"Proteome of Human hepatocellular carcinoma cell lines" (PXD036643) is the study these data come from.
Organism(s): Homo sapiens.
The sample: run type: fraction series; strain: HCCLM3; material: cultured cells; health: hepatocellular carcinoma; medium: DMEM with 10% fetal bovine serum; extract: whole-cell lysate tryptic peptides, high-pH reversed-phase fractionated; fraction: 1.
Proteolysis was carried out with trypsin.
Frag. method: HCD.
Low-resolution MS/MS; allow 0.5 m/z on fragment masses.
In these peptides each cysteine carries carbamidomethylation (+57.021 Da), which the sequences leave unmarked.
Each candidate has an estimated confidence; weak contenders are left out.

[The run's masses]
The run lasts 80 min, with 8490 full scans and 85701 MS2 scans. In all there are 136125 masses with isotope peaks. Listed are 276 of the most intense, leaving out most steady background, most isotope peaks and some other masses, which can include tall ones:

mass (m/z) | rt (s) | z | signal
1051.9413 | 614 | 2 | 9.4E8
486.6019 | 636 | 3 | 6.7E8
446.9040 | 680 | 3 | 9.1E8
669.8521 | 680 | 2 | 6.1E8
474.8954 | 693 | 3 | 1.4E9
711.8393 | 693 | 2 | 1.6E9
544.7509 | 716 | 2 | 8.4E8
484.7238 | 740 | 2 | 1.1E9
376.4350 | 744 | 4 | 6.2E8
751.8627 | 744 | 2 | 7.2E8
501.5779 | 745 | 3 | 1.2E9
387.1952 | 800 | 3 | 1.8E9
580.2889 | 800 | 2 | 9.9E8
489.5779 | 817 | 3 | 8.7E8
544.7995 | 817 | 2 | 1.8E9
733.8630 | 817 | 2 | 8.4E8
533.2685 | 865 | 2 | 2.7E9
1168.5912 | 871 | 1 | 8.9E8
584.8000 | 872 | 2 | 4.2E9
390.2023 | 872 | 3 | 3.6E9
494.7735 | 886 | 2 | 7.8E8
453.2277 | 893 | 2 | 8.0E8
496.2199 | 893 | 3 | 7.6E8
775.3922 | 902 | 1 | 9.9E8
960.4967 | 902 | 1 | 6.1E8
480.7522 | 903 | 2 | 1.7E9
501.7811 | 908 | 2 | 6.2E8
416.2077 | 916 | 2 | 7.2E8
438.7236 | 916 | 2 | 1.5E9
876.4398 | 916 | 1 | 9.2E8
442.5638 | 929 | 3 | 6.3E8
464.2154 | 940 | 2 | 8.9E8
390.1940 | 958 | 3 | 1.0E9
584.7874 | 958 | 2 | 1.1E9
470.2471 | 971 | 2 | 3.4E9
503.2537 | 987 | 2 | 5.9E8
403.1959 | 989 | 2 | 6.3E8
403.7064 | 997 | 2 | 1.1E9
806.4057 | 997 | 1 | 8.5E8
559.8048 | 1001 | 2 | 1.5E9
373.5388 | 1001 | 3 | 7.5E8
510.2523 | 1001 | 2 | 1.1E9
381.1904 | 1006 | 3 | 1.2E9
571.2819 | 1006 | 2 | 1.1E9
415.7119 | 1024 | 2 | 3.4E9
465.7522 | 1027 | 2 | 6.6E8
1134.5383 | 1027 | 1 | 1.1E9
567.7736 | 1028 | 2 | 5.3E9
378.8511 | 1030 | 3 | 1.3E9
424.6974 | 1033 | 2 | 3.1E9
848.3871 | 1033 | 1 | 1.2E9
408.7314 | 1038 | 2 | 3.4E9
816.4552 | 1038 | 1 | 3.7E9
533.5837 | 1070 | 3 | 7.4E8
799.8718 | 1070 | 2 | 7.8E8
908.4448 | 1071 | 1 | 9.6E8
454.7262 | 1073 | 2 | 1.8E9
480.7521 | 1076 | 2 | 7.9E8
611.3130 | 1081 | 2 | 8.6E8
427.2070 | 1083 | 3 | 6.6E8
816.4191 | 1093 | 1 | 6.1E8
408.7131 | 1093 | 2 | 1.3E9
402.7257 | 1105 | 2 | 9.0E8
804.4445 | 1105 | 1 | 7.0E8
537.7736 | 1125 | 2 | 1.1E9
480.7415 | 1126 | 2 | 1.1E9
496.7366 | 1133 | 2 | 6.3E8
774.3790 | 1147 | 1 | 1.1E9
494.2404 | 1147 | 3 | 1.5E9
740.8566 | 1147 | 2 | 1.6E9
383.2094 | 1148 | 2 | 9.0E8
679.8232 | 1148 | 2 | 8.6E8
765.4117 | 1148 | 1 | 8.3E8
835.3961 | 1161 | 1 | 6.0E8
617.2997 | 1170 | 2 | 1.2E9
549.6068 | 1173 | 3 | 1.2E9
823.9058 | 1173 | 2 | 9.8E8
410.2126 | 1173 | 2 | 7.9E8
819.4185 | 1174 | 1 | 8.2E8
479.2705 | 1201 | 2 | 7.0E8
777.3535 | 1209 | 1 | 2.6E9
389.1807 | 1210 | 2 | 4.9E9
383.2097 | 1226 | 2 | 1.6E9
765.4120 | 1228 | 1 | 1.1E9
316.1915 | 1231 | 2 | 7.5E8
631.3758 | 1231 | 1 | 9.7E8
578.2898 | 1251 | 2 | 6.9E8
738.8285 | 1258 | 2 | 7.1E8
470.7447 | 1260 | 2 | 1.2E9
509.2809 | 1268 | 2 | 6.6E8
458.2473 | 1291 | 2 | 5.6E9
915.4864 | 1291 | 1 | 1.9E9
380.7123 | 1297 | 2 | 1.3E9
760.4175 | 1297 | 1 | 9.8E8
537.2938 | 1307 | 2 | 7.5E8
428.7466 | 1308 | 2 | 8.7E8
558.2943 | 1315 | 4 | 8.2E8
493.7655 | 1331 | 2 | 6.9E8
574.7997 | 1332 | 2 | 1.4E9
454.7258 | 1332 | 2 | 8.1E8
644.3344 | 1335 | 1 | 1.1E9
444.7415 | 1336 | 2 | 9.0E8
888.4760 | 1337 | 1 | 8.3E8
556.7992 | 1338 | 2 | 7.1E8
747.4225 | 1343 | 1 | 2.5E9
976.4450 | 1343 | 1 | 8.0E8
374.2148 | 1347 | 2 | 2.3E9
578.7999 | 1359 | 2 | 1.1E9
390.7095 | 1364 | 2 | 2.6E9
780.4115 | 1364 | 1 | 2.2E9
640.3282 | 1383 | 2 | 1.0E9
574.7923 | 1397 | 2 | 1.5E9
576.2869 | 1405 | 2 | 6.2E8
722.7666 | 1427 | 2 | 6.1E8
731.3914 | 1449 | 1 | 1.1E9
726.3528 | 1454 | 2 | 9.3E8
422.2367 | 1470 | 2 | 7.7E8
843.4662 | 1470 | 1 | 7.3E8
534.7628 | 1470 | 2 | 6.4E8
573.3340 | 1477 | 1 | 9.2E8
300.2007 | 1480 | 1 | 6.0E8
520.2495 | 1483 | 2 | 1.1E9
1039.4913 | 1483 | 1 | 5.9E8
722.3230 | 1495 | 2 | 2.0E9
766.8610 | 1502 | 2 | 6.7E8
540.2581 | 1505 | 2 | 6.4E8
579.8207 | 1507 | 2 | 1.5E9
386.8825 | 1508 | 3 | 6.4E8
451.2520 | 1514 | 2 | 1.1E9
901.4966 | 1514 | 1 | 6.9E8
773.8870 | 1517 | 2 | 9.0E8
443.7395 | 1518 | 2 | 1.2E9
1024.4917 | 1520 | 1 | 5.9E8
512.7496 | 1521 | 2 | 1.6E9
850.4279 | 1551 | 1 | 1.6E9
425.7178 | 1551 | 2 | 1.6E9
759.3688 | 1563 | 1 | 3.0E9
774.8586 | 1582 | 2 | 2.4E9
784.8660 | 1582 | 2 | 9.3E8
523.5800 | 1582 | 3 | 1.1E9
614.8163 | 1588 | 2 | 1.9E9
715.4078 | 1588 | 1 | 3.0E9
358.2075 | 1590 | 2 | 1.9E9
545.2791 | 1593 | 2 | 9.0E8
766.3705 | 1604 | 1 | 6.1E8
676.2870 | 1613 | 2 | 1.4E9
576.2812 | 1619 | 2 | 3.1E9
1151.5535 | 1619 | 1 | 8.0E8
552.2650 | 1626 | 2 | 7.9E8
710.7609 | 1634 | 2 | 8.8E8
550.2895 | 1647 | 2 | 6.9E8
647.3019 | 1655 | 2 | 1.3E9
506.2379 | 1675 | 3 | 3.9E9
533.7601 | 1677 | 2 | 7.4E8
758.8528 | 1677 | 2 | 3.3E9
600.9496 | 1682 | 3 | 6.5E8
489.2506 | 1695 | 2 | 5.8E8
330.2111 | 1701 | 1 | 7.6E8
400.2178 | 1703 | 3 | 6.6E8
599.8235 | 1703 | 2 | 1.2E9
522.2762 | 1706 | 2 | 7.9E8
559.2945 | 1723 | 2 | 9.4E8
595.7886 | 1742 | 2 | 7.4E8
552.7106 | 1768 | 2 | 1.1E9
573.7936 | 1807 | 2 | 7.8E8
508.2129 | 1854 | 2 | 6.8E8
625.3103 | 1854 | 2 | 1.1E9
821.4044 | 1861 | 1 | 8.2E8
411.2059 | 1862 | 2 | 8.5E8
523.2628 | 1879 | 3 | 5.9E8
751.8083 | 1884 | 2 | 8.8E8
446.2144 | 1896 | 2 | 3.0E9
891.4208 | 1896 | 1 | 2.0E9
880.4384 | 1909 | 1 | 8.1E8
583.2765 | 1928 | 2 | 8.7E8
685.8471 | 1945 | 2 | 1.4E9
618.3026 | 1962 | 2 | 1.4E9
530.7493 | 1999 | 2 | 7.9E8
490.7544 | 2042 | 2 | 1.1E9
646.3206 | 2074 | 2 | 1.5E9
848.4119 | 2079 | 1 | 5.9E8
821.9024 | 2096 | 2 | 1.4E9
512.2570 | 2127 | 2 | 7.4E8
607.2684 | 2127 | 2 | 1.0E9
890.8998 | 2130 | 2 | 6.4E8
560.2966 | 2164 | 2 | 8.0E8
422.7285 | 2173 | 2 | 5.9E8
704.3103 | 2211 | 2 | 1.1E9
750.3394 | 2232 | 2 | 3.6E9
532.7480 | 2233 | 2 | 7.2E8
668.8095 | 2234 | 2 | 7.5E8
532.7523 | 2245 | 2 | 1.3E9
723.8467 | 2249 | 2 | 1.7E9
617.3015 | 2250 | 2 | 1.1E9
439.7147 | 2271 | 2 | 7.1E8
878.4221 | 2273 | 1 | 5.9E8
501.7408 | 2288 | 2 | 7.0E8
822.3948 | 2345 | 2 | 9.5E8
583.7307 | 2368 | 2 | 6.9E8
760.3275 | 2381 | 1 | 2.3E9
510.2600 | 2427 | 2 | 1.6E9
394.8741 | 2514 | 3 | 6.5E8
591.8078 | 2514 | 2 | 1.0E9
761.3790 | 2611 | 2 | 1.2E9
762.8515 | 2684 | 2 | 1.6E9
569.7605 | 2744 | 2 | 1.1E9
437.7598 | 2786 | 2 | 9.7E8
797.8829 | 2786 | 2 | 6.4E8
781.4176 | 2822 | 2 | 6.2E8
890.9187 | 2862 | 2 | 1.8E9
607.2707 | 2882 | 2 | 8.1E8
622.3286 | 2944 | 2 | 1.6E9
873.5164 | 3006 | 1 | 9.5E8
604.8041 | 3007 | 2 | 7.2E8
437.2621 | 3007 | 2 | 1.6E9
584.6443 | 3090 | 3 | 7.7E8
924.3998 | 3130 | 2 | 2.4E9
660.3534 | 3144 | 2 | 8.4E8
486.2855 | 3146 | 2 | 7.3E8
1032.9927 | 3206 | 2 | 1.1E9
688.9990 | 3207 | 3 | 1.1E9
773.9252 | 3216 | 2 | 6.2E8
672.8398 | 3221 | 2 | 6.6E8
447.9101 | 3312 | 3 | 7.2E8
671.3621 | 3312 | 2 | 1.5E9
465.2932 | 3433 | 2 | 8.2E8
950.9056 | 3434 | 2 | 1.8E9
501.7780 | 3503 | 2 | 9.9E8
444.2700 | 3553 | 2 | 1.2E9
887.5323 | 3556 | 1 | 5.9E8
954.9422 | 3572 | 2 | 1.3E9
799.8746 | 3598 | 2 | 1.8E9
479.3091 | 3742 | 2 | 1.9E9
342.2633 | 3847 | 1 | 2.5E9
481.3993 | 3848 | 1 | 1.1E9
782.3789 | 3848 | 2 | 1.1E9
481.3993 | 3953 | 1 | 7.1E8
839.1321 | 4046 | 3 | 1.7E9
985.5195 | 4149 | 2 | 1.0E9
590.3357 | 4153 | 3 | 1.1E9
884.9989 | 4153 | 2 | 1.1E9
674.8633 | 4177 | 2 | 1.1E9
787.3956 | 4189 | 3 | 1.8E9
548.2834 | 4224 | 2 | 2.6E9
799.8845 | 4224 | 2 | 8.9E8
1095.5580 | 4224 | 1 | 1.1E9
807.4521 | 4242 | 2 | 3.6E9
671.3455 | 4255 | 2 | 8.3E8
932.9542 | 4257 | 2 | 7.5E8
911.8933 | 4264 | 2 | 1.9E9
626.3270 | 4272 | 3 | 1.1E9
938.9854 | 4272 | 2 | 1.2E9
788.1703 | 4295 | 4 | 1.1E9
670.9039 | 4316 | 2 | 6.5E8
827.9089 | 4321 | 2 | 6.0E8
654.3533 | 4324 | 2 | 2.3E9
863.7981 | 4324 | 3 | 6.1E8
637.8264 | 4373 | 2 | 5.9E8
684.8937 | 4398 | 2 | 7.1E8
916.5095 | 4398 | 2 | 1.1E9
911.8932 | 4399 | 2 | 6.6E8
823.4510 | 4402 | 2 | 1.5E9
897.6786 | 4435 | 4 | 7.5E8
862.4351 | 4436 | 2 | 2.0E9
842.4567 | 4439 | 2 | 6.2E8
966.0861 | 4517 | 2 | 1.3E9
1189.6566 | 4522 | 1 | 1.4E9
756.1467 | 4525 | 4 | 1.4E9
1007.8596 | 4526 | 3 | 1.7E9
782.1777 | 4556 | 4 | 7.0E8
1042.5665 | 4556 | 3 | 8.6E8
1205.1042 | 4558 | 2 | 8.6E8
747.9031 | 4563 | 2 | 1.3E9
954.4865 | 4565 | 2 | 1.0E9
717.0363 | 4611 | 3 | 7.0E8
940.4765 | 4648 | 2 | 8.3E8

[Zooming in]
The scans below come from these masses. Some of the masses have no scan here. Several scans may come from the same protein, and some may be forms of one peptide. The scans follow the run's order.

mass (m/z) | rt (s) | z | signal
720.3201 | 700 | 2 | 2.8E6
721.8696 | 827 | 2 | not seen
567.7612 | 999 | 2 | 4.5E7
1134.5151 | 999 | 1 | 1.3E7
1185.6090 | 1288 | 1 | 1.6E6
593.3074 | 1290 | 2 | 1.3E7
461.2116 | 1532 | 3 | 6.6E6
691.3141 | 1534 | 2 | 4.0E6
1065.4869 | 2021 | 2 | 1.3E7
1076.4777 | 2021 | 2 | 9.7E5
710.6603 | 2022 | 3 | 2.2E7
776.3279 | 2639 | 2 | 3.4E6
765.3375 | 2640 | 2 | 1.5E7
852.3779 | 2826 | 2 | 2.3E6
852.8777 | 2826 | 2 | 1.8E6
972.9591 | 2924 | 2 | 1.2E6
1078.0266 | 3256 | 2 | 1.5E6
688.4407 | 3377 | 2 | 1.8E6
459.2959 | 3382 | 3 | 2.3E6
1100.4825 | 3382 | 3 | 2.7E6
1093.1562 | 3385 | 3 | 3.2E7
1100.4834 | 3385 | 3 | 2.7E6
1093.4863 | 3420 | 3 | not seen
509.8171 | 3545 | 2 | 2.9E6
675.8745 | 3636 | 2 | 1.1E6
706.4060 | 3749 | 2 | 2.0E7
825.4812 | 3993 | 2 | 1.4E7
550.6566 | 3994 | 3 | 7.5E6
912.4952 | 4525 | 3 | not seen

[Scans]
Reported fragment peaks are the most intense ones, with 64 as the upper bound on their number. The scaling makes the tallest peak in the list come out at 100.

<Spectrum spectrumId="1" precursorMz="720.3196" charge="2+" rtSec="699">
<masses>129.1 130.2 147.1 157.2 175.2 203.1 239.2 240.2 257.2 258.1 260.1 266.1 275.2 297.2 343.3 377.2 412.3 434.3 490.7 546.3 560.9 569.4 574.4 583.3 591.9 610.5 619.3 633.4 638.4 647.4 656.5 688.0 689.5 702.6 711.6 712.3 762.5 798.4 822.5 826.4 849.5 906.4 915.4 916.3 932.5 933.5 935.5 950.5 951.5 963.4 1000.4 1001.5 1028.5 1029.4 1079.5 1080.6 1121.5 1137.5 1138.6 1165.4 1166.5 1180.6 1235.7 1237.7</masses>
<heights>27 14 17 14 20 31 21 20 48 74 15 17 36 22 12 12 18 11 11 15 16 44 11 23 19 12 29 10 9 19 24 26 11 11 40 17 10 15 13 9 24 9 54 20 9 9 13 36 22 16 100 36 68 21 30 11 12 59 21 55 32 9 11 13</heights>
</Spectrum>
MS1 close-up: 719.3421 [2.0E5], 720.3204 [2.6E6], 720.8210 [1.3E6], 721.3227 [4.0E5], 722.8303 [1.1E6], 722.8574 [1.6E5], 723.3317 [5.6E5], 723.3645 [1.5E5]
Top candidate: unknown

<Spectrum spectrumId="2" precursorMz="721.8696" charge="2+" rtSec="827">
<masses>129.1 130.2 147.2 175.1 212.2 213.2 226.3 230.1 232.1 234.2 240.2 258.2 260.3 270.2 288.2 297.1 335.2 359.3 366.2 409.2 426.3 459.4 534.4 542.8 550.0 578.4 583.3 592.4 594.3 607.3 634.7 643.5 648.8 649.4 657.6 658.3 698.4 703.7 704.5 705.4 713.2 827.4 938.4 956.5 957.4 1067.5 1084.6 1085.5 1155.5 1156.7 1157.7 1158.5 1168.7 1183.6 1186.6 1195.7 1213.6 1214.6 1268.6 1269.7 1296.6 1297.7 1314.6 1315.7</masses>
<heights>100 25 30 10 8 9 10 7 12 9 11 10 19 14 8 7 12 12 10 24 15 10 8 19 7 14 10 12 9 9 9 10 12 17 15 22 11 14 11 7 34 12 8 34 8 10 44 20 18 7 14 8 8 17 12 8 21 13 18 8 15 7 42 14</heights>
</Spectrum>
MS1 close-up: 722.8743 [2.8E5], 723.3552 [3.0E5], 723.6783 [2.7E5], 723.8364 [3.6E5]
Top candidate: KTEKEESTEVLK with a sodium ion in place of a proton (+21.982 Da); the site is not settled - highly likely
Source protein: Calpastatin (CAST, P20810)
Peak identities: 129.1 [y(1)-H2O], 147.2 [y(1)], 212.2 [b(2)-H2O], 213.2 [b(2)-NH3], 230.1 [b(2)], 260.3 [y(2)], 359.3 [y(3) or b(3)], 459.4 [a(4)], 542.8 [y(9)++ or b(9)++], 592.4 [b(10)++], 594.3 [y(5)-NH3], 607.3 [y(10)++], 698.4 [y(6)], 713.2 [prec-H2O++], 827.4 [y(7)], 938.4 [y(8)-H2O], 956.5 [y(8)], 957.4 [y(8) M+1], 1067.5 [b(9)-NH3 or y(9)-NH3], 1084.6 [y(9)], 1085.5 [y(9) M+1], 1155.5 [a(10)], 1183.6 [b(10)], 1195.7 [y(10)-H2O], 1213.6 [y(10)], 1214.6 [y(10) M+1], 1268.6 [a(11)], 1296.6 [b(11)], 1314.6 [y(11)], 1315.7 [y(11) M+1]

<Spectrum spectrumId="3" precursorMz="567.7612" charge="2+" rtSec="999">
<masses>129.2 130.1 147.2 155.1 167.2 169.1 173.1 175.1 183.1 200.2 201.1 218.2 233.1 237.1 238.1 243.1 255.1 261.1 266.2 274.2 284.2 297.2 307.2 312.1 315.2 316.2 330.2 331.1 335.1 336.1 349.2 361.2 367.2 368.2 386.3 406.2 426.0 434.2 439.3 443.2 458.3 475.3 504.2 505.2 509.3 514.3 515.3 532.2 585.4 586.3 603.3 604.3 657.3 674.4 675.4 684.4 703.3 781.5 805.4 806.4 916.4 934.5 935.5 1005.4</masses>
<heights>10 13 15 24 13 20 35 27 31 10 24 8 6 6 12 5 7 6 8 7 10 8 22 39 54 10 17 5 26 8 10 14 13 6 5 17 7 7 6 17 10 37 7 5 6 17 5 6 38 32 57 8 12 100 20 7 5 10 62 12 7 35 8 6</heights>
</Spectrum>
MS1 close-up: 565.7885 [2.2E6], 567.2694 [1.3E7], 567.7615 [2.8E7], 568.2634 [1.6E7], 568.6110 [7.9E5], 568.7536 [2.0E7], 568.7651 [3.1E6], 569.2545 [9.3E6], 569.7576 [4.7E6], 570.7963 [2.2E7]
Top candidate: EAEMAQNSVR - almost certain
Source protein: Junction plakoglobin (JUP, P14923)
Peak identities: 173.1 [a(2)], 175.1 [y(1)], 183.1 [b(2)-H2O], 201.1 [b(2)], 274.2 [y(2)], 312.1 [b(3)-H2O], 330.2 [b(3)], 361.2 [y(3)], 443.2 [b(4)-H2O], 458.3 [y(4)-NH3], 475.3 [y(4)], 504.2 [a(5)], 514.3 [b(5)-H2O], 515.3 [b(5)-H2O M+1], 532.2 [b(5)], 603.3 [y(5)], 604.3 [y(5) M+1], 674.4 [y(6)], 675.4 [y(6) M+1], 805.4 [y(7)], 806.4 [y(7) M+1], 916.4 [y(8)-H2O], 934.5 [y(8)], 935.5 [y(8) M+1], 1005.4 [y(9)]

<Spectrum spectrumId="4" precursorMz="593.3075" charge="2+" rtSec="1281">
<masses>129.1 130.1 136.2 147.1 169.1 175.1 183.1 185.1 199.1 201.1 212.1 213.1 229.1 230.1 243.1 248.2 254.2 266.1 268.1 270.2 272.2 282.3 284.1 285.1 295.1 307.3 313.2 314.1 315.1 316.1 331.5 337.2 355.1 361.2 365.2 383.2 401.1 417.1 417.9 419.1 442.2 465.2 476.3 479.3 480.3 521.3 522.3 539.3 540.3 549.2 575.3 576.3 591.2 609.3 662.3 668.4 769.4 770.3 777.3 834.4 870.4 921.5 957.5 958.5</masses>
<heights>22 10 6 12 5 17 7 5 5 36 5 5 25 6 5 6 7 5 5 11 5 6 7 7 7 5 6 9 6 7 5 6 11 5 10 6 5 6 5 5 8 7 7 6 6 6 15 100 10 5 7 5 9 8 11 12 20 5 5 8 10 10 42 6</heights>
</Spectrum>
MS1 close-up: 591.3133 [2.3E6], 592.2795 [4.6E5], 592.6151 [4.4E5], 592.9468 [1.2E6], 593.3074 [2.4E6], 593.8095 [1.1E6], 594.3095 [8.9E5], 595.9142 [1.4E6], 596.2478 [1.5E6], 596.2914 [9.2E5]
Top candidate: VESTTEPPAVR - almost certain
Source protein: Protein transport protein Sec24C (SEC24C, P53992)
Peak identities: 175.1 [y(1)], 201.1 [a(2)], 229.1 [b(2)], 270.2 [y(5)++], 316.1 [b(3)], 417.1 [b(4)], 442.2 [y(4)], 479.3 [y(9)++], 521.3 [y(5)-H2O], 522.3 [y(5)-NH3], 539.3 [y(5)], 540.3 [y(5) M+1], 668.4 [y(6)], 769.4 [y(7)], 770.3 [y(7) M+1], 870.4 [y(8)], 957.5 [y(9)], 958.5 [y(9) M+1]

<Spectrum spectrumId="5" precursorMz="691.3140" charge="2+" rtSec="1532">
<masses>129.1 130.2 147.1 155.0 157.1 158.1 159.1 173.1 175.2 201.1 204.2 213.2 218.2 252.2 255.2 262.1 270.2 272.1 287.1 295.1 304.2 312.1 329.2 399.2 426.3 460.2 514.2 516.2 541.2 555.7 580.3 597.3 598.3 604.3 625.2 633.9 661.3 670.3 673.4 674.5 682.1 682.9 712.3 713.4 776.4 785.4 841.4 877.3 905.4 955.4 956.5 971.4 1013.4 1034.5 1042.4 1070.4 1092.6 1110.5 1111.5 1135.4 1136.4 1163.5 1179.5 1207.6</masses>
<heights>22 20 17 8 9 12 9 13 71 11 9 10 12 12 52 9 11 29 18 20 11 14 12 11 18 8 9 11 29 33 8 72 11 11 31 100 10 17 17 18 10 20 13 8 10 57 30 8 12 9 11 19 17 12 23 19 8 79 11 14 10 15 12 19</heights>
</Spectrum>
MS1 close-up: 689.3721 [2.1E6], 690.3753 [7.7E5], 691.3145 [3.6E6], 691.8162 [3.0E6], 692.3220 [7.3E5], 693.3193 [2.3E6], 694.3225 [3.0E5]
Top candidate: DRPGDEDWVHR - almost certain
Source protein: Coiled-coil domain-containing protein 22 (CCDC22, O60826)
Peak identities: 157.1 [y(1)-H2O], 158.1 [y(1)-NH3], 159.1 [W immonium], 175.2 [y(1)], 255.2 [b(2)-NH3], 272.1 [b(2)], 295.1 [y(2)-NH3], 312.1 [y(2)], 426.3 [b(4)], 541.2 [b(5)], 555.7 [y(9)++], 580.3 [y(4)-NH3], 597.3 [y(4)], 598.3 [y(4) M+1], 633.9 [y(10)++], 670.3 [b(6)], 712.3 [y(5)], 785.4 [b(7)], 841.4 [y(6)], 956.5 [y(7)], 971.4 [b(8)], 1013.4 [y(8)], 1042.4 [a(9)], 1070.4 [b(9)], 1092.6 [y(9)-H2O], 1110.5 [y(9)], 1111.5 [y(9) M+1], 1179.5 [a(10)], 1207.6 [b(10)]

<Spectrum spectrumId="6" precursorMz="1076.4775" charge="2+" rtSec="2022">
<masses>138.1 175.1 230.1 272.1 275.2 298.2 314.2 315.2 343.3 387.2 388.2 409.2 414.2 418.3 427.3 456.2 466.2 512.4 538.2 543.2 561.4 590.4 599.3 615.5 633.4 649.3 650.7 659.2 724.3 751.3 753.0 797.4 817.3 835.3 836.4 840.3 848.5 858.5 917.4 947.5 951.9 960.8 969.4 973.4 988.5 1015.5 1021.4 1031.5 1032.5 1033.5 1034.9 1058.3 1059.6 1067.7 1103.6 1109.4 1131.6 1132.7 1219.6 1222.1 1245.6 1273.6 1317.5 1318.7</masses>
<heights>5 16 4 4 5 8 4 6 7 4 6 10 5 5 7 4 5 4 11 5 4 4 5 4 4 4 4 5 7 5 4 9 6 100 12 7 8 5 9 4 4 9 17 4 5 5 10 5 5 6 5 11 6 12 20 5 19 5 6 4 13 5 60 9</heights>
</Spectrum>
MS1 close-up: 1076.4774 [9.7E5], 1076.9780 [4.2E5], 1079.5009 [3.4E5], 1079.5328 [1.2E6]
Top candidate: no confident match

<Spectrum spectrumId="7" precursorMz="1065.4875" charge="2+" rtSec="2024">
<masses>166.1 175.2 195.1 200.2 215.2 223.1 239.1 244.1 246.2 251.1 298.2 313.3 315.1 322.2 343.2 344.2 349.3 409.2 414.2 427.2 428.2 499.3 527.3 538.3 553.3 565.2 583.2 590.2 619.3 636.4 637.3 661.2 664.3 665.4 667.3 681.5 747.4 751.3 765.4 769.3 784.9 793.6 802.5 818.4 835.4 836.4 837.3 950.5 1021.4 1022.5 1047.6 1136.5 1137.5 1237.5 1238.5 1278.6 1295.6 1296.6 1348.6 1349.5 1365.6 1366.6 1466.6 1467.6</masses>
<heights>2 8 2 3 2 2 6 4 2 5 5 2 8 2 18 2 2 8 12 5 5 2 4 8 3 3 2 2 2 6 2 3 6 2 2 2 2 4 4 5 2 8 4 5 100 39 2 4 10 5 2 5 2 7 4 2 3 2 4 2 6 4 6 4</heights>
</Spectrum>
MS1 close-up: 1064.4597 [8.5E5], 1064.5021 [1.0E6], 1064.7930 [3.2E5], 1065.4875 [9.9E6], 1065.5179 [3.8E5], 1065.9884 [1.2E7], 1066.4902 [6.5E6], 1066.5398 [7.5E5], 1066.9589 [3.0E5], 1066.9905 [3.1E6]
Top candidate: VDQALHTQTDADPAEEYAR - almost certain
Source protein: Thimet oligopeptidase (THOP1, P52888)
Peak identities: 175.2 [y(1)], 215.2 [b(2)], 246.2 [y(2)], 315.1 [a(3)], 343.2 [b(3)], 409.2 [y(3)], 414.2 [b(4)], 499.3 [a(5)], 527.3 [b(5)], 538.3 [y(4)], 619.3 [y(11)++], 636.4 [a(6)], 664.3 [b(6)], 665.4 [b(6) M+1], 667.3 [y(5)], 747.4 [b(7)-H2O], 765.4 [b(7)], 802.5 [y(14)++], 818.4 [y(7)-NH3], 835.4 [y(7)], 836.4 [y(7) M+1], 950.5 [y(8)], 1021.4 [y(9)], 1022.5 [y(9) M+1], 1136.5 [y(10)], 1137.5 [y(10) M+1], 1237.5 [y(11)], 1238.5 [y(11) M+1], 1278.6 [b(12)-NH3], 1295.6 [b(12)], 1296.6 [b(12) M+1], 1348.6 [y(12)-NH3], 1349.5 [y(12)-NH3 M+1], 1365.6 [y(12)], 1366.6 [y(12) M+1], 1466.6 [y(13)], 1467.6 [y(13) M+1]

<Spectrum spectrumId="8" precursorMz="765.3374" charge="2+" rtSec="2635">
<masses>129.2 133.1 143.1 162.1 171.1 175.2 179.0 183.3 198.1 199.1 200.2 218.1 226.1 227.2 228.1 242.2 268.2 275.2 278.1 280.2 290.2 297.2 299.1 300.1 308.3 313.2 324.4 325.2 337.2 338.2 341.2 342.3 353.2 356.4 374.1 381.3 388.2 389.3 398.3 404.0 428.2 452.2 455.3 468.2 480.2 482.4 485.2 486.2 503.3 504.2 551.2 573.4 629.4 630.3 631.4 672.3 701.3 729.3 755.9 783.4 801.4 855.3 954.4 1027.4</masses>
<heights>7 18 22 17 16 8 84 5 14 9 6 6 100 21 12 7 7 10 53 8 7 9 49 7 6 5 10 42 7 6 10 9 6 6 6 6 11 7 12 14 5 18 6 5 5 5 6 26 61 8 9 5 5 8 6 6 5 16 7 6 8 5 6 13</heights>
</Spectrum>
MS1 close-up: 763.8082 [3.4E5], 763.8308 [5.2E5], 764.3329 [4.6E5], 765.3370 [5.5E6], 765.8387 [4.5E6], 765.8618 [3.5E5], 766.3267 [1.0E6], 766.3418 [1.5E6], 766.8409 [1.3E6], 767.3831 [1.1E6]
Top candidate: GLQVGGCEPEPQVC - almost certain
Source protein: Thimet oligopeptidase (THOP1, P52888)
Peak identities: 143.1 [a(2)], 171.1 [b(2)], 179.0 [y(1)], 278.1 [y(2)], 299.1 [b(3)], 381.3 [b(4)-NH3], 388.2 [y(3)-H2O], 398.3 [b(4)], 455.3 [b(5)], 485.2 [y(4)-H2O], 486.2 [y(4)-NH3], 503.3 [y(4)], 504.2 [y(4) M+1], 672.3 [b(7)], 729.3 [y(6)], 783.4 [b(8)-H2O], 801.4 [b(8)], 1027.4 [b(10)]

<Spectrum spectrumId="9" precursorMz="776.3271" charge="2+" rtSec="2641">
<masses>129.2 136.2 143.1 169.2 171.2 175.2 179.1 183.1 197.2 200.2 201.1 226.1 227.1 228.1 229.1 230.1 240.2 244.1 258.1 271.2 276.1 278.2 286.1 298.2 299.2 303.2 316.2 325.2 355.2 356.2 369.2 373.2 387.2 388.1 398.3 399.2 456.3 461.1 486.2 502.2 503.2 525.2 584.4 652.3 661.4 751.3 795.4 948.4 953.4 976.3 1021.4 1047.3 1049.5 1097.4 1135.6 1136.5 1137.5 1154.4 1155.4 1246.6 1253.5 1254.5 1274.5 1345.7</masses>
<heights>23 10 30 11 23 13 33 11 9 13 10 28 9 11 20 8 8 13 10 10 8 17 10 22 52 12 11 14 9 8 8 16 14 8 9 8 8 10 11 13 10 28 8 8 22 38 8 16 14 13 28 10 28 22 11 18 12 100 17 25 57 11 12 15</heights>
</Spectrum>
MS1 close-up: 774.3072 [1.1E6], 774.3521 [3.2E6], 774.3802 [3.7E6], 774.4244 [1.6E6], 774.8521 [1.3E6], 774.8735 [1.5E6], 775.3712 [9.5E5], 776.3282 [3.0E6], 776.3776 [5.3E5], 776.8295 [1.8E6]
Relative to scan 8, the neutral mass is about 21.98 Da heavier. Shared peaks include scan 8's b(2), b(3), b(4), y(1) and y(2). Shifted by that mass: that scan's b(10) to 1049.5, y(6) to 751.3.
Top candidate: GLQVGGCEPEPQVC and a sodium ion in place of a proton (+21.982 Da), position not fixed by the fragments - highly likely
Source protein: Thimet oligopeptidase (THOP1, P52888)
Peak identities: 143.1 [a(2)], 171.2 [b(2)], 179.1 [y(1)], 271.2 [a(3)], 278.2 [y(2)], 299.2 [b(3)], 398.3 [b(4)], 486.2 [y(4)-NH3], 751.3 [y(6)], 1021.4 [a(10)], 1049.5 [b(10)], 1097.4 [y(9)], 1154.4 [y(10)], 1155.4 [y(10) M+1], 1253.5 [y(11)], 1254.5 [y(11) M+1], 1274.5 [b(12)], 1345.7 [a(13)]

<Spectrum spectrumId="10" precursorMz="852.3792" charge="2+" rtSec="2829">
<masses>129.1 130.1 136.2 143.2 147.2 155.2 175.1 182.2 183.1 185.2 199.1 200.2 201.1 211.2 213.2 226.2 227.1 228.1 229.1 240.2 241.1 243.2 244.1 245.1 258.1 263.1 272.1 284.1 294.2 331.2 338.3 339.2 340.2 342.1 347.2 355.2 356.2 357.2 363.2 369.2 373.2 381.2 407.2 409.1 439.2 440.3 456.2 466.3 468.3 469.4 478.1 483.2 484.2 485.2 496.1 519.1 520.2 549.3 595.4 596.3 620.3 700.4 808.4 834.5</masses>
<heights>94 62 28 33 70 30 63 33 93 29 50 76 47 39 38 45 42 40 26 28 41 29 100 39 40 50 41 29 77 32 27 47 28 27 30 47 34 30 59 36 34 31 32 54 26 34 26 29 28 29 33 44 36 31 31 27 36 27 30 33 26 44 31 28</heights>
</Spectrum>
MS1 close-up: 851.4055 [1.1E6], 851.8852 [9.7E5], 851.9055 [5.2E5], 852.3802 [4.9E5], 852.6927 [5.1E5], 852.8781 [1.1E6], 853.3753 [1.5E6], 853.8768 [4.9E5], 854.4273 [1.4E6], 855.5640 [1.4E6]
Top candidate: QVQEENFEYQDFK - almost certain
Source protein: Kinesin-like protein KIF14 (KIF14, Q15058)
Peak identities: 129.1 [y(1)-H2O], 136.2 [Y immonium], 147.2 [y(1)], 200.2 [a(2)], 294.2 [y(2)], 338.3 [b(3)-H2O], 409.1 [y(3)], 468.3 [b(4)-NH3], 596.3 [b(5)-H2O], 700.4 [y(5)]

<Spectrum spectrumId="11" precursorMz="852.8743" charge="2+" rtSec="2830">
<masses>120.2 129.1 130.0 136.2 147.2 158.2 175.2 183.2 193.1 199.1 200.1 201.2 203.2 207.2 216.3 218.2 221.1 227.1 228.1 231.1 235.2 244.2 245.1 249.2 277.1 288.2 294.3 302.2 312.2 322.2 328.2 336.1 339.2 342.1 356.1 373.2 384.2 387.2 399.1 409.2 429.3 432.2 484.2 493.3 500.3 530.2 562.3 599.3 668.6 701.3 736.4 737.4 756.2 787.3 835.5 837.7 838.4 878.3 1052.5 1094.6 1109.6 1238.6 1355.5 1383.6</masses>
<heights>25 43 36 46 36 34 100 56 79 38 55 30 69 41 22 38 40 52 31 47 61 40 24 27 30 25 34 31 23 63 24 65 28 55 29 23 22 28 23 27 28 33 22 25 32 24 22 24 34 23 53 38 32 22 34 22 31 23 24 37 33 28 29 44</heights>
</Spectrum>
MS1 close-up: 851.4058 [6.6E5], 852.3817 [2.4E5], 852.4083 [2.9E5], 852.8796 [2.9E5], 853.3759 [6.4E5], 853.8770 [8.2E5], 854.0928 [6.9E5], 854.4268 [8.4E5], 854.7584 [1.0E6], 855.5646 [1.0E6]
Top candidate: QVQEENFEYQ[Deamidated]DFK - less likely; or QVQEEN[Deamidated]FEYQDFK - less likely
Too few site-determining ions to place the modification firmly.
Source protein: Kinesin-like protein KIF14 (KIF14, Q15058), if the peptide is right
Peak identities (top candidate): 120.2 [F immonium], 129.1 [y(1)-H2O], 136.2 [Y immonium], 147.2 [y(1)], 200.1 [a(2)], 277.1 [y(2)-NH3], 294.3 [y(2)], 328.2 [a(3)], 339.2 [b(3)-NH3], 356.1 [b(3)], 409.2 [y(3)], 701.3 [y(5)]

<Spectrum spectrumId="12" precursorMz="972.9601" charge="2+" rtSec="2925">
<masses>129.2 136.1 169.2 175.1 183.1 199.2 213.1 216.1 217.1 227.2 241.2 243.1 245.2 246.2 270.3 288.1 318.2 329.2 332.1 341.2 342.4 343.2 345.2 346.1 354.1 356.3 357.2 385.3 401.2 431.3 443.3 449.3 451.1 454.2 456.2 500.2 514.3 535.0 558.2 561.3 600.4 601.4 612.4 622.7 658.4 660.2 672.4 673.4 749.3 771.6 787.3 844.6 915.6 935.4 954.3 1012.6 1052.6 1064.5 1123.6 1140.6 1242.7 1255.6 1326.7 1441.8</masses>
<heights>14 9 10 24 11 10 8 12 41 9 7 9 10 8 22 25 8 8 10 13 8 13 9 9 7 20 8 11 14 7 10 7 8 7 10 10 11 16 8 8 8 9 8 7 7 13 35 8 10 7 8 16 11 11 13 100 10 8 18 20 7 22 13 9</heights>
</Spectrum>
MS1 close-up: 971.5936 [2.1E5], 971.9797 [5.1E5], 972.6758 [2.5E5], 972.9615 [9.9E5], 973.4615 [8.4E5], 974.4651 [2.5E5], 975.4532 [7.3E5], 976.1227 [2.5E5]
Top candidate: TDASEDADQPAGDSAILLR - almost certain
Source protein: Coiled-coil domain-containing protein 22 (CCDC22, O60826)
Peak identities: 175.1 [y(1)], 199.2 [b(2)-H2O], 217.1 [b(2)], 288.1 [b(3) or y(2)], 401.2 [y(3)], 449.3 [y(9)-H2O++], 514.3 [y(4)], 672.4 [y(6)], 673.4 [y(6) M+1], 915.6 [y(9)], 1012.6 [y(10)], 1123.6 [y(11)-NH3], 1140.6 [y(11)], 1255.6 [y(12)], 1326.7 [y(13)], 1441.8 [y(14)]

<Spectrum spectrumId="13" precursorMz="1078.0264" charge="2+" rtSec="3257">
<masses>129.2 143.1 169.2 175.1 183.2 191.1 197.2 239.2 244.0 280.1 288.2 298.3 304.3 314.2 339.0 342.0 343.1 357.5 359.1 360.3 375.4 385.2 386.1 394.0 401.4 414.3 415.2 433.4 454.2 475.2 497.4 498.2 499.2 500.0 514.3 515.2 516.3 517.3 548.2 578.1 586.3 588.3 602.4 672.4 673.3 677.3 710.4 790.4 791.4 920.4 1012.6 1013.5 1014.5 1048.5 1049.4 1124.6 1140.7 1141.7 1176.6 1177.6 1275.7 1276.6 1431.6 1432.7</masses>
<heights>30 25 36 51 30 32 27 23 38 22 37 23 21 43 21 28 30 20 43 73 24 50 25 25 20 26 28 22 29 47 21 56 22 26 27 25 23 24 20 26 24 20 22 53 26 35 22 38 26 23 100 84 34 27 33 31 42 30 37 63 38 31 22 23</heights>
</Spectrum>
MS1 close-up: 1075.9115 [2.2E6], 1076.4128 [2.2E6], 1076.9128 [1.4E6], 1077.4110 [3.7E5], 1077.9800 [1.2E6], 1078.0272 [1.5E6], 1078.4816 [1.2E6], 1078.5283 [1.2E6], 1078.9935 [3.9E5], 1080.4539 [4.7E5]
Against scan 12, this peptide measures about 210.13 Da heavier. Recurring here: scan 12's y(1), y(3), y(4), y(6), y(10) and y(11).
Top candidate: LPTDASEDADQPAGDSAILLR - highly likely
Source protein: Coiled-coil domain-containing protein 22 (CCDC22, O60826)
Peak identities: 175.1 [y(1)], 183.2 [a(2)], 288.2 [y(2)], 401.4 [y(3)], 498.2 [b(5)], 499.2 [b(5) M+1], 514.3 [y(4)], 672.4 [y(6)], 673.3 [y(6) M+1], 1012.6 [y(10)], 1140.7 [y(11)], 1141.7 [y(11) M+1]

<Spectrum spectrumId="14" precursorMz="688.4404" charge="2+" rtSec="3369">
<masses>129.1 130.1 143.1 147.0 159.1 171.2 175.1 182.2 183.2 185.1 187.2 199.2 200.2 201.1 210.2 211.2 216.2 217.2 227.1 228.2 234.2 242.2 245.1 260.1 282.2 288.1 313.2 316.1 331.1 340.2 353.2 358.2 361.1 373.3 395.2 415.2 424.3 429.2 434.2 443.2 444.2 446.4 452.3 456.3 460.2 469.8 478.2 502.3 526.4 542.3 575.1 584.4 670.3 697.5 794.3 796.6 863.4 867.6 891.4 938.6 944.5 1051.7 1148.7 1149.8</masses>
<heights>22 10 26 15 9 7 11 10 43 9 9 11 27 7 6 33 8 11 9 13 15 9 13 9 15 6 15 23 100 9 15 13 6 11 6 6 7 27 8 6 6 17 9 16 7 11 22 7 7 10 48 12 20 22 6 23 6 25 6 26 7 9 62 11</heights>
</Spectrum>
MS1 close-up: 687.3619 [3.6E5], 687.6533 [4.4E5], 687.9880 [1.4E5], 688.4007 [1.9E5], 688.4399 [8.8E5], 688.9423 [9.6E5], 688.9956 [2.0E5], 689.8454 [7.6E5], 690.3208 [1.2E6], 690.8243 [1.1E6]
Top candidate: QVPLAAVIKPLAR - almost certain
Source protein: Protein transport protein Sec24C (SEC24C, P53992)
Peak identities: 175.1 [y(1)], 200.2 [a(2)], 210.2 [b(2)-H2O], 211.2 [b(2)-NH3], 228.2 [b(2)], 434.2 [y(8)++], 456.3 [y(4)], 469.8 [y(9)++], 526.4 [y(10)++], 575.1 [y(11)++], 584.4 [y(5)], 697.5 [y(6)], 796.6 [y(7)], 867.6 [y(8)], 938.6 [y(9)], 1051.7 [y(10)], 1148.7 [y(11)], 1149.8 [y(11) M+1]

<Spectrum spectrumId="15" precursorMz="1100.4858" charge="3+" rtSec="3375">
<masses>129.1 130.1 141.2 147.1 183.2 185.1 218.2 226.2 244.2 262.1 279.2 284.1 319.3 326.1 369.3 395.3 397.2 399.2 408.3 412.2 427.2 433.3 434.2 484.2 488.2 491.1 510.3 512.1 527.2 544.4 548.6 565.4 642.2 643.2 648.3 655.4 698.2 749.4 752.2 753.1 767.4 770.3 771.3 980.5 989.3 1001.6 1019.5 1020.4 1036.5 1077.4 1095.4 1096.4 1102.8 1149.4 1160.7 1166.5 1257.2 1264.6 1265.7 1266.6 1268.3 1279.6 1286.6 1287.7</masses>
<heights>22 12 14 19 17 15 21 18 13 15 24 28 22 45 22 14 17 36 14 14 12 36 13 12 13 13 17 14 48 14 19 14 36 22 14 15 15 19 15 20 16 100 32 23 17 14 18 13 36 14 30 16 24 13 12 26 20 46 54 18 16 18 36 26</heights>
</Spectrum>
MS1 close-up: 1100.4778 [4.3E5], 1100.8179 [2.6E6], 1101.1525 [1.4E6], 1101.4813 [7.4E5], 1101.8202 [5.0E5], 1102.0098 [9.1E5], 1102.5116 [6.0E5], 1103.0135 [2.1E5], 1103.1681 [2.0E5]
Top candidate: unknown

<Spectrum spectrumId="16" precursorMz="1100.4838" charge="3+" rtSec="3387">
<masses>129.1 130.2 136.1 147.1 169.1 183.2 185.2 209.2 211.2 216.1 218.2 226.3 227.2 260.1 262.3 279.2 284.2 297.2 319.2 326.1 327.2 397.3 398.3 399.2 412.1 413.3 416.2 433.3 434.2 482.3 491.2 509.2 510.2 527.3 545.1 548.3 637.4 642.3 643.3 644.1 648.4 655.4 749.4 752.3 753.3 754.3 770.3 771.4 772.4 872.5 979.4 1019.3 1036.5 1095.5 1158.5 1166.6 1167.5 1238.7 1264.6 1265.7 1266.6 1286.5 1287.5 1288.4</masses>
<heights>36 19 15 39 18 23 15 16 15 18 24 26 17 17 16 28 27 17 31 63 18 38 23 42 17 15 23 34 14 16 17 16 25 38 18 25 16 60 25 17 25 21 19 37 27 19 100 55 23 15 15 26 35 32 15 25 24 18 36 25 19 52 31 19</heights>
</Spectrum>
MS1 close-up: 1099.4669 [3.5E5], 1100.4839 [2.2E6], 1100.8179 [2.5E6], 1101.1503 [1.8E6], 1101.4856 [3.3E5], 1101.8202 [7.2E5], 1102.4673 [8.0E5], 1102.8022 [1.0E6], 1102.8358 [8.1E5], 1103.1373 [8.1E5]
Top candidate: unassigned

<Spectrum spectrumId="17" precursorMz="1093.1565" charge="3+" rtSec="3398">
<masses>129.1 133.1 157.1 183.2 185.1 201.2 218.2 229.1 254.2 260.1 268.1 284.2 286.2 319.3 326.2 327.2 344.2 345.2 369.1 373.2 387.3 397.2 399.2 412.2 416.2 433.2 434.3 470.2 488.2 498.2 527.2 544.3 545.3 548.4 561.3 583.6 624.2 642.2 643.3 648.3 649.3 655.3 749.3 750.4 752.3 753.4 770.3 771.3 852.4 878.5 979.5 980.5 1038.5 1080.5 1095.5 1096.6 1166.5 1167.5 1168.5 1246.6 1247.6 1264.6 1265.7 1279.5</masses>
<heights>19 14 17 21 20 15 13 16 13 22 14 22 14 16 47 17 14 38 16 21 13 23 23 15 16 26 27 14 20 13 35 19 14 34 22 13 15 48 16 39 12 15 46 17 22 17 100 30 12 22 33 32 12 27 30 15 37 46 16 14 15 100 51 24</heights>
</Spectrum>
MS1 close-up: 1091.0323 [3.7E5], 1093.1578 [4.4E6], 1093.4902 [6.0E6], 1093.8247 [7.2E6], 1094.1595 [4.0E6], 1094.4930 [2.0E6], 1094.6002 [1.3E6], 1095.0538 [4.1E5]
Top candidate: KPADDQDPIDALSGDLDSCPSTTETSQNTAK - almost certain
Source protein: Calpastatin (CAST, P20810)
Peak identities: 129.1 [y(1)-H2O], 218.2 [y(2)], 319.3 [y(3) or b(6)-H2O++], 412.2 [b(4)], 416.2 [y(4)-NH3], 433.2 [y(4)], 434.3 [b(8)++], 527.2 [b(5)], 544.3 [y(5)-NH3], 548.4 [b(10)++], 561.3 [y(5)], 648.3 [y(6)], 649.3 [y(6) M+1], 655.3 [b(6)], 749.3 [y(7)], 750.4 [y(7) M+1], 752.3 [b(7)-H2O], 770.3 [b(7)], 771.3 [b(7) M+1], 878.5 [y(8)], 979.5 [y(9)], 1080.5 [y(10)], 1095.5 [b(10)], 1096.6 [b(10) M+1], 1166.5 [b(11)], 1167.5 [y(11)], 1168.5 [y(11) M+1], 1246.6 [y(12)-H2O], 1264.6 [y(12)], 1265.7 [y(12) M+1], 1279.5 [b(12)]

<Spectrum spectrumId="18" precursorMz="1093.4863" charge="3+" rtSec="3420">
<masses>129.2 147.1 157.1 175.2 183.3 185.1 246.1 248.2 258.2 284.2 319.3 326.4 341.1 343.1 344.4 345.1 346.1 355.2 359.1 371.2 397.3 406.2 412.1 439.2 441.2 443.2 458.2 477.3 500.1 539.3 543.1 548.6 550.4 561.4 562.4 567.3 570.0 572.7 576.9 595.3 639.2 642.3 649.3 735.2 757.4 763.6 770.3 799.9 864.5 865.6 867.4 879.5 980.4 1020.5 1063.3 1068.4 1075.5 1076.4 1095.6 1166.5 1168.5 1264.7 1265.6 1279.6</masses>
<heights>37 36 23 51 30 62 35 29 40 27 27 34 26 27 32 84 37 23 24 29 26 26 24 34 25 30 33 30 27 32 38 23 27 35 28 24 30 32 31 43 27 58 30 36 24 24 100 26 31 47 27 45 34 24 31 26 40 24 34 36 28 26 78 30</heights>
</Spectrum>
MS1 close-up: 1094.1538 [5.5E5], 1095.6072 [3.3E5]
Against scan 17, this peptide measures about 0.99 Da heavier. Shared peaks include scan 17's b(4), b(7), b(10), b(11) and b(12).
Top candidate: KPADDQDPIDALSGDLDSCPSTTETSQN[Deamidated]TAK - highly likely; or KPADDQDPIDALSGDLDSCPSTTETSQ[Deamidated]NTAK - less likely
Too few site-determining ions to place the modification firmly.
Source protein: Calpastatin (CAST, P20810)
Peak identities (top candidate): 129.2 [y(1)-H2O], 147.1 [y(1)], 319.3 [y(3)], 412.1 [b(4)], 649.3 [y(6)], 770.3 [b(7)], 867.4 [b(8)], 879.5 [y(8)], 980.4 [y(9) or b(9)], 1095.6 [b(10)], 1166.5 [b(11)], 1168.5 [y(11)], 1265.6 [y(12)], 1279.6 [b(12)]

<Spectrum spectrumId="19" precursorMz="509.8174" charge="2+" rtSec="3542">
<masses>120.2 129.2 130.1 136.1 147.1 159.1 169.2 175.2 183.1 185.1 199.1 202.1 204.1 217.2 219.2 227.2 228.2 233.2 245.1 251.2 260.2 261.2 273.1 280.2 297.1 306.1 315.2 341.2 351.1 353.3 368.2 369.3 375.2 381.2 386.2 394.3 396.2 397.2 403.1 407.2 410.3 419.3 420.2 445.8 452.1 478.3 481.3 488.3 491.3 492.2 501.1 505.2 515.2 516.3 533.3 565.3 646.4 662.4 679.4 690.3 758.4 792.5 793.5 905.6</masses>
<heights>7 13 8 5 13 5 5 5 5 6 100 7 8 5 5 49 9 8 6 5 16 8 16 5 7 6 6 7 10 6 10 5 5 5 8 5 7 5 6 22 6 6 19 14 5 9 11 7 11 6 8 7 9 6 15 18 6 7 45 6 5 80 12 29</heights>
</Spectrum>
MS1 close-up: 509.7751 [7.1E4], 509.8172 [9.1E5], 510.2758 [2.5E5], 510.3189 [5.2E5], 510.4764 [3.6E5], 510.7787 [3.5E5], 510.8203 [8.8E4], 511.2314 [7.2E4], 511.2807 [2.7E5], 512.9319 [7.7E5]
Top candidate: ILINSAFLK - almost certain
Source protein: Integrator complex subunit 7 (INTS7, Q9NVH2)
Peak identities: 120.2 [F immonium], 147.1 [y(1)], 199.1 [a(2)], 227.2 [b(2)], 260.2 [y(2)], 407.2 [y(3)], 478.3 [y(4)], 565.3 [y(5)], 662.4 [y(6)-NH3], 679.4 [y(6)], 792.5 [y(7)], 793.5 [y(7) M+1], 905.6 [y(8)]

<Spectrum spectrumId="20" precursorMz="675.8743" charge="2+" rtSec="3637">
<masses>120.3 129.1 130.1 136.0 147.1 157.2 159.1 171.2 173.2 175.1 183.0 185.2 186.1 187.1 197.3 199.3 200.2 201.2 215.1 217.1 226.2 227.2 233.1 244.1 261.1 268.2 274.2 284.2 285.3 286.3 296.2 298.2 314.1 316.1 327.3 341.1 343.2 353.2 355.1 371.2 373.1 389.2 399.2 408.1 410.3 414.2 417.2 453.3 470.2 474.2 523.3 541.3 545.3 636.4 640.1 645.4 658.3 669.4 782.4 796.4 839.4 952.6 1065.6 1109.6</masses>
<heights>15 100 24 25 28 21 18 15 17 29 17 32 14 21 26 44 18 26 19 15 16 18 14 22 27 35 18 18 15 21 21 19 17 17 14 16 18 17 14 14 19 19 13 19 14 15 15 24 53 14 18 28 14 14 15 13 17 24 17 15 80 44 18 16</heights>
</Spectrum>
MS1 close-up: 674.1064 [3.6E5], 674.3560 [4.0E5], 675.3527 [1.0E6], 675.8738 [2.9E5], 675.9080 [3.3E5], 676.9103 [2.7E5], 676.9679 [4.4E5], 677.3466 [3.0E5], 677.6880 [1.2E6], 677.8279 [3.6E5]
Top candidate: KLSLLCIDFNK - highly likely
Source protein: Thimet oligopeptidase (THOP1, P52888)
Peak identities: 129.1 [y(1)-H2O], 147.1 [y(1)], 244.1 [y(2)-NH3], 261.1 [y(2)], 408.1 [y(3)], 414.2 [a(4)], 523.3 [y(4)], 636.4 [y(5)], 796.4 [y(6)], 1109.6 [y(9)]

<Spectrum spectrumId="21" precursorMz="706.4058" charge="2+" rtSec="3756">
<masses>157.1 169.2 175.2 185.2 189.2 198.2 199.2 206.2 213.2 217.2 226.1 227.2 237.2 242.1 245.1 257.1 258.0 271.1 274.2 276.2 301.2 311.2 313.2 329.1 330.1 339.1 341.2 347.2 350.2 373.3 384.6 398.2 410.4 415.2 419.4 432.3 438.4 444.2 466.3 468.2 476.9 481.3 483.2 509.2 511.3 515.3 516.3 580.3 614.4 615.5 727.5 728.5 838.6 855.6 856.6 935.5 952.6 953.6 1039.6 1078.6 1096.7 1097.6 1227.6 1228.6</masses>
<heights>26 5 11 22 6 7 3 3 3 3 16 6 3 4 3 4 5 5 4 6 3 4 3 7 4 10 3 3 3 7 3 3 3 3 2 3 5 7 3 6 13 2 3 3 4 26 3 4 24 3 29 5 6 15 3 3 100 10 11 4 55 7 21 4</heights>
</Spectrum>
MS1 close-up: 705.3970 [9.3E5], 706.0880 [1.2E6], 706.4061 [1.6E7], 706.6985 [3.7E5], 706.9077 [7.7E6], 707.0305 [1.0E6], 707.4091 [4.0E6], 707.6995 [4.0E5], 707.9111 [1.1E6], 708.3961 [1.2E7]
Top candidate: ALMGSPQLVAAVVR - almost certain
Source protein: Junction plakoglobin (JUP, P14923)
Peak identities: 157.1 [a(2) or y(1)-H2O], 175.2 [y(1)], 185.2 [b(2)], 257.1 [y(2)-NH3], 274.2 [y(2)], 432.3 [a(5)], 444.2 [y(4)], 476.9 [y(9)++], 515.3 [y(5)], 516.3 [y(5) M+1], 614.4 [y(6)], 615.5 [y(6) M+1], 727.5 [y(7)], 728.5 [y(7) M+1], 838.6 [y(8)-NH3], 855.6 [y(8)], 856.6 [y(8) M+1], 935.5 [y(9)-NH3], 952.6 [y(9)], 953.6 [y(9) M+1], 1039.6 [y(10) or b(11)], 1078.6 [y(11)-H2O], 1096.7 [y(11)], 1097.6 [y(11) M+1], 1227.6 [y(12)], 1228.6 [y(12) M+1]

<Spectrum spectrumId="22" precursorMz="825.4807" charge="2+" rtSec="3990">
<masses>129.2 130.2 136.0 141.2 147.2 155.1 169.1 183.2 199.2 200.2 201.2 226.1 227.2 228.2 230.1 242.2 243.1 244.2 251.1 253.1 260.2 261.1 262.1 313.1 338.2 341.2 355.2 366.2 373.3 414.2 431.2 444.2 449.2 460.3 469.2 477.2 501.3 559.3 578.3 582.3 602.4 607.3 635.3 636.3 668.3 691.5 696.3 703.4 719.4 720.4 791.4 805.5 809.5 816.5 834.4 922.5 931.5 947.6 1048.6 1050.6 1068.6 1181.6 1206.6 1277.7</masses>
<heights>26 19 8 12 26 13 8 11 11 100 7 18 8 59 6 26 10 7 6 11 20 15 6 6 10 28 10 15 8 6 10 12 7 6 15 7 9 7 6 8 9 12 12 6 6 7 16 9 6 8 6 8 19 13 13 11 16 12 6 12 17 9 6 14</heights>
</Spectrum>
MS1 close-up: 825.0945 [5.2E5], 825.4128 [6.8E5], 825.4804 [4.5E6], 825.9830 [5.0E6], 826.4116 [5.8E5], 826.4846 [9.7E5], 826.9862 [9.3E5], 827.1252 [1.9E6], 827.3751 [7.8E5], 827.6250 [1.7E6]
Top candidate: NILQLHDLTTGALLK - almost certain
Source protein: Prolyl endopeptidase (PREP, P48147)
Peak identities: 129.2 [y(1)-H2O], 147.2 [y(1)], 200.2 [a(2)], 228.2 [b(2)], 242.2 [y(2)-H2O], 260.2 [y(2)], 313.1 [a(3)], 341.2 [b(3)], 355.2 [y(3)-H2O], 373.3 [y(3)], 444.2 [y(4)], 469.2 [b(4)], 501.3 [y(5)], 582.3 [b(5)], 602.4 [y(6)], 691.5 [a(6)], 703.4 [y(7)], 719.4 [b(6)], 834.4 [b(7)], 931.5 [y(9)], 947.6 [b(8)], 1048.6 [b(9)], 1050.6 [y(10)-H2O], 1068.6 [y(10)], 1181.6 [y(11)], 1206.6 [b(11)], 1277.7 [b(12)]

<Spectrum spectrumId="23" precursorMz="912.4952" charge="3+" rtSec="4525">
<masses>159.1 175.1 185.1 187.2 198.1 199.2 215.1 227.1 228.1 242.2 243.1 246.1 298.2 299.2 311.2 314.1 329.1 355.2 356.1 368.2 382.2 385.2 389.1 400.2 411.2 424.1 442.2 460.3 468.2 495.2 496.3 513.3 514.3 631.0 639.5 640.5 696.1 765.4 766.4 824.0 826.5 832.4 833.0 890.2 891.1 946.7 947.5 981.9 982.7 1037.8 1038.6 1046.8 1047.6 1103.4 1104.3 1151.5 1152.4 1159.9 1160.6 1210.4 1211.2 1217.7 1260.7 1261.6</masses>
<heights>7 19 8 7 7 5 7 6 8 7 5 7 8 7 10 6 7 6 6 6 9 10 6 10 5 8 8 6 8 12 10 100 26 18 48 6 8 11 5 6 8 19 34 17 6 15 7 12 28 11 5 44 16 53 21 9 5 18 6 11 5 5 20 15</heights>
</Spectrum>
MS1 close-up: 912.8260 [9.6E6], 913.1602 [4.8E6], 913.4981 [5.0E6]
Top candidate: none found

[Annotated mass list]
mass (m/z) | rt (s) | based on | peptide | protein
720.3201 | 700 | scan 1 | unlabelled | -
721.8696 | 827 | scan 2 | KTEKEESTEVLK with a sodium ion in place of a proton (+21.982 Da); the site is not settled | CAST
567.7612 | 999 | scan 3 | EAEMAQNSVR | JUP
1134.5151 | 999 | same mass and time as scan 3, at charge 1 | EAEMAQNSVR | JUP
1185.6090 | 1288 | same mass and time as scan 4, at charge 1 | VESTTEPPAVR | SEC24C
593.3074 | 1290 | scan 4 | VESTTEPPAVR | SEC24C
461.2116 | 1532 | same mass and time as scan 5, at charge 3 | DRPGDEDWVHR | CCDC22
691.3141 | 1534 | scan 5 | DRPGDEDWVHR | CCDC22
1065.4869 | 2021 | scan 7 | VDQALHTQTDADPAEEYAR | THOP1
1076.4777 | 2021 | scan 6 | unlabelled | -
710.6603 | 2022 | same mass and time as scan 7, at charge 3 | VDQALHTQTDADPAEEYAR | THOP1
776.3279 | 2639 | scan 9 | GLQVGGCEPEPQVC with a sodium ion in place of a proton (+21.982 Da); the site is not settled | THOP1
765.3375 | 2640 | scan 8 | GLQVGGCEPEPQVC | THOP1
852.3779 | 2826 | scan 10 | QVQEENFEYQDFK | KIF14
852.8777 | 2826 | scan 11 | QVQEENFEYQ[Deamidated]DFK (only a guess) | KIF14, if the peptide is right
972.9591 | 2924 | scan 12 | TDASEDADQPAGDSAILLR | CCDC22
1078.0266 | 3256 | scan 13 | LPTDASEDADQPAGDSAILLR | CCDC22
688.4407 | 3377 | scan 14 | QVPLAAVIKPLAR | SEC24C
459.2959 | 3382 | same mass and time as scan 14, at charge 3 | QVPLAAVIKPLAR | SEC24C
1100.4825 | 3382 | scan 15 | unlabelled | -
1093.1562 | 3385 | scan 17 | KPADDQDPIDALSGDLDSCPSTTETSQNTAK | CAST
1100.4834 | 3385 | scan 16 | unlabelled | -
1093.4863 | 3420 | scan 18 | KPADDQDPIDALSGDLDSCPSTTETSQN[Deamidated]TAK (site uncertain) | CAST
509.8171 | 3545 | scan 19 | ILINSAFLK | INTS7
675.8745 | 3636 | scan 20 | KLSLLCIDFNK | THOP1
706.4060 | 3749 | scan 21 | ALMGSPQLVAAVVR | JUP
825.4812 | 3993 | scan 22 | NILQLHDLTTGALLK | PREP
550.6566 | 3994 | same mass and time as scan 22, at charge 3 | NILQLHDLTTGALLK | PREP
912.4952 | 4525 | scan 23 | unlabelled | -

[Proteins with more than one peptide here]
- Scans 2, 17 and 18: 2 peptides of Calpastatin (CAST, P20810). These scans cover residues 250-261 and 643-673 of its 708 residues.
- Scans 3 and 21: 2 peptides of Junction plakoglobin (JUP, P14923). These scans cover residues 178-191 and 468-477 of its 745 residues.
- Scans 4 and 14: 2 peptides of Protein transport protein Sec24C (SEC24C, P53992). These scans cover residues 392-404 and 959-969 of its 1094 residues.
- Scans 5, 12 and 13: 3 peptides of Coiled-coil domain-containing protein 22 (CCDC22, O60826). These scans cover residues 108-128 and 221-231 of its 627 residues.
- Scans 7, 8, 9 and 20: 3 peptides of Thimet oligopeptidase (THOP1, P52888). These scans cover residues 170-180, 560-578 and 676-689 of its 689 residues.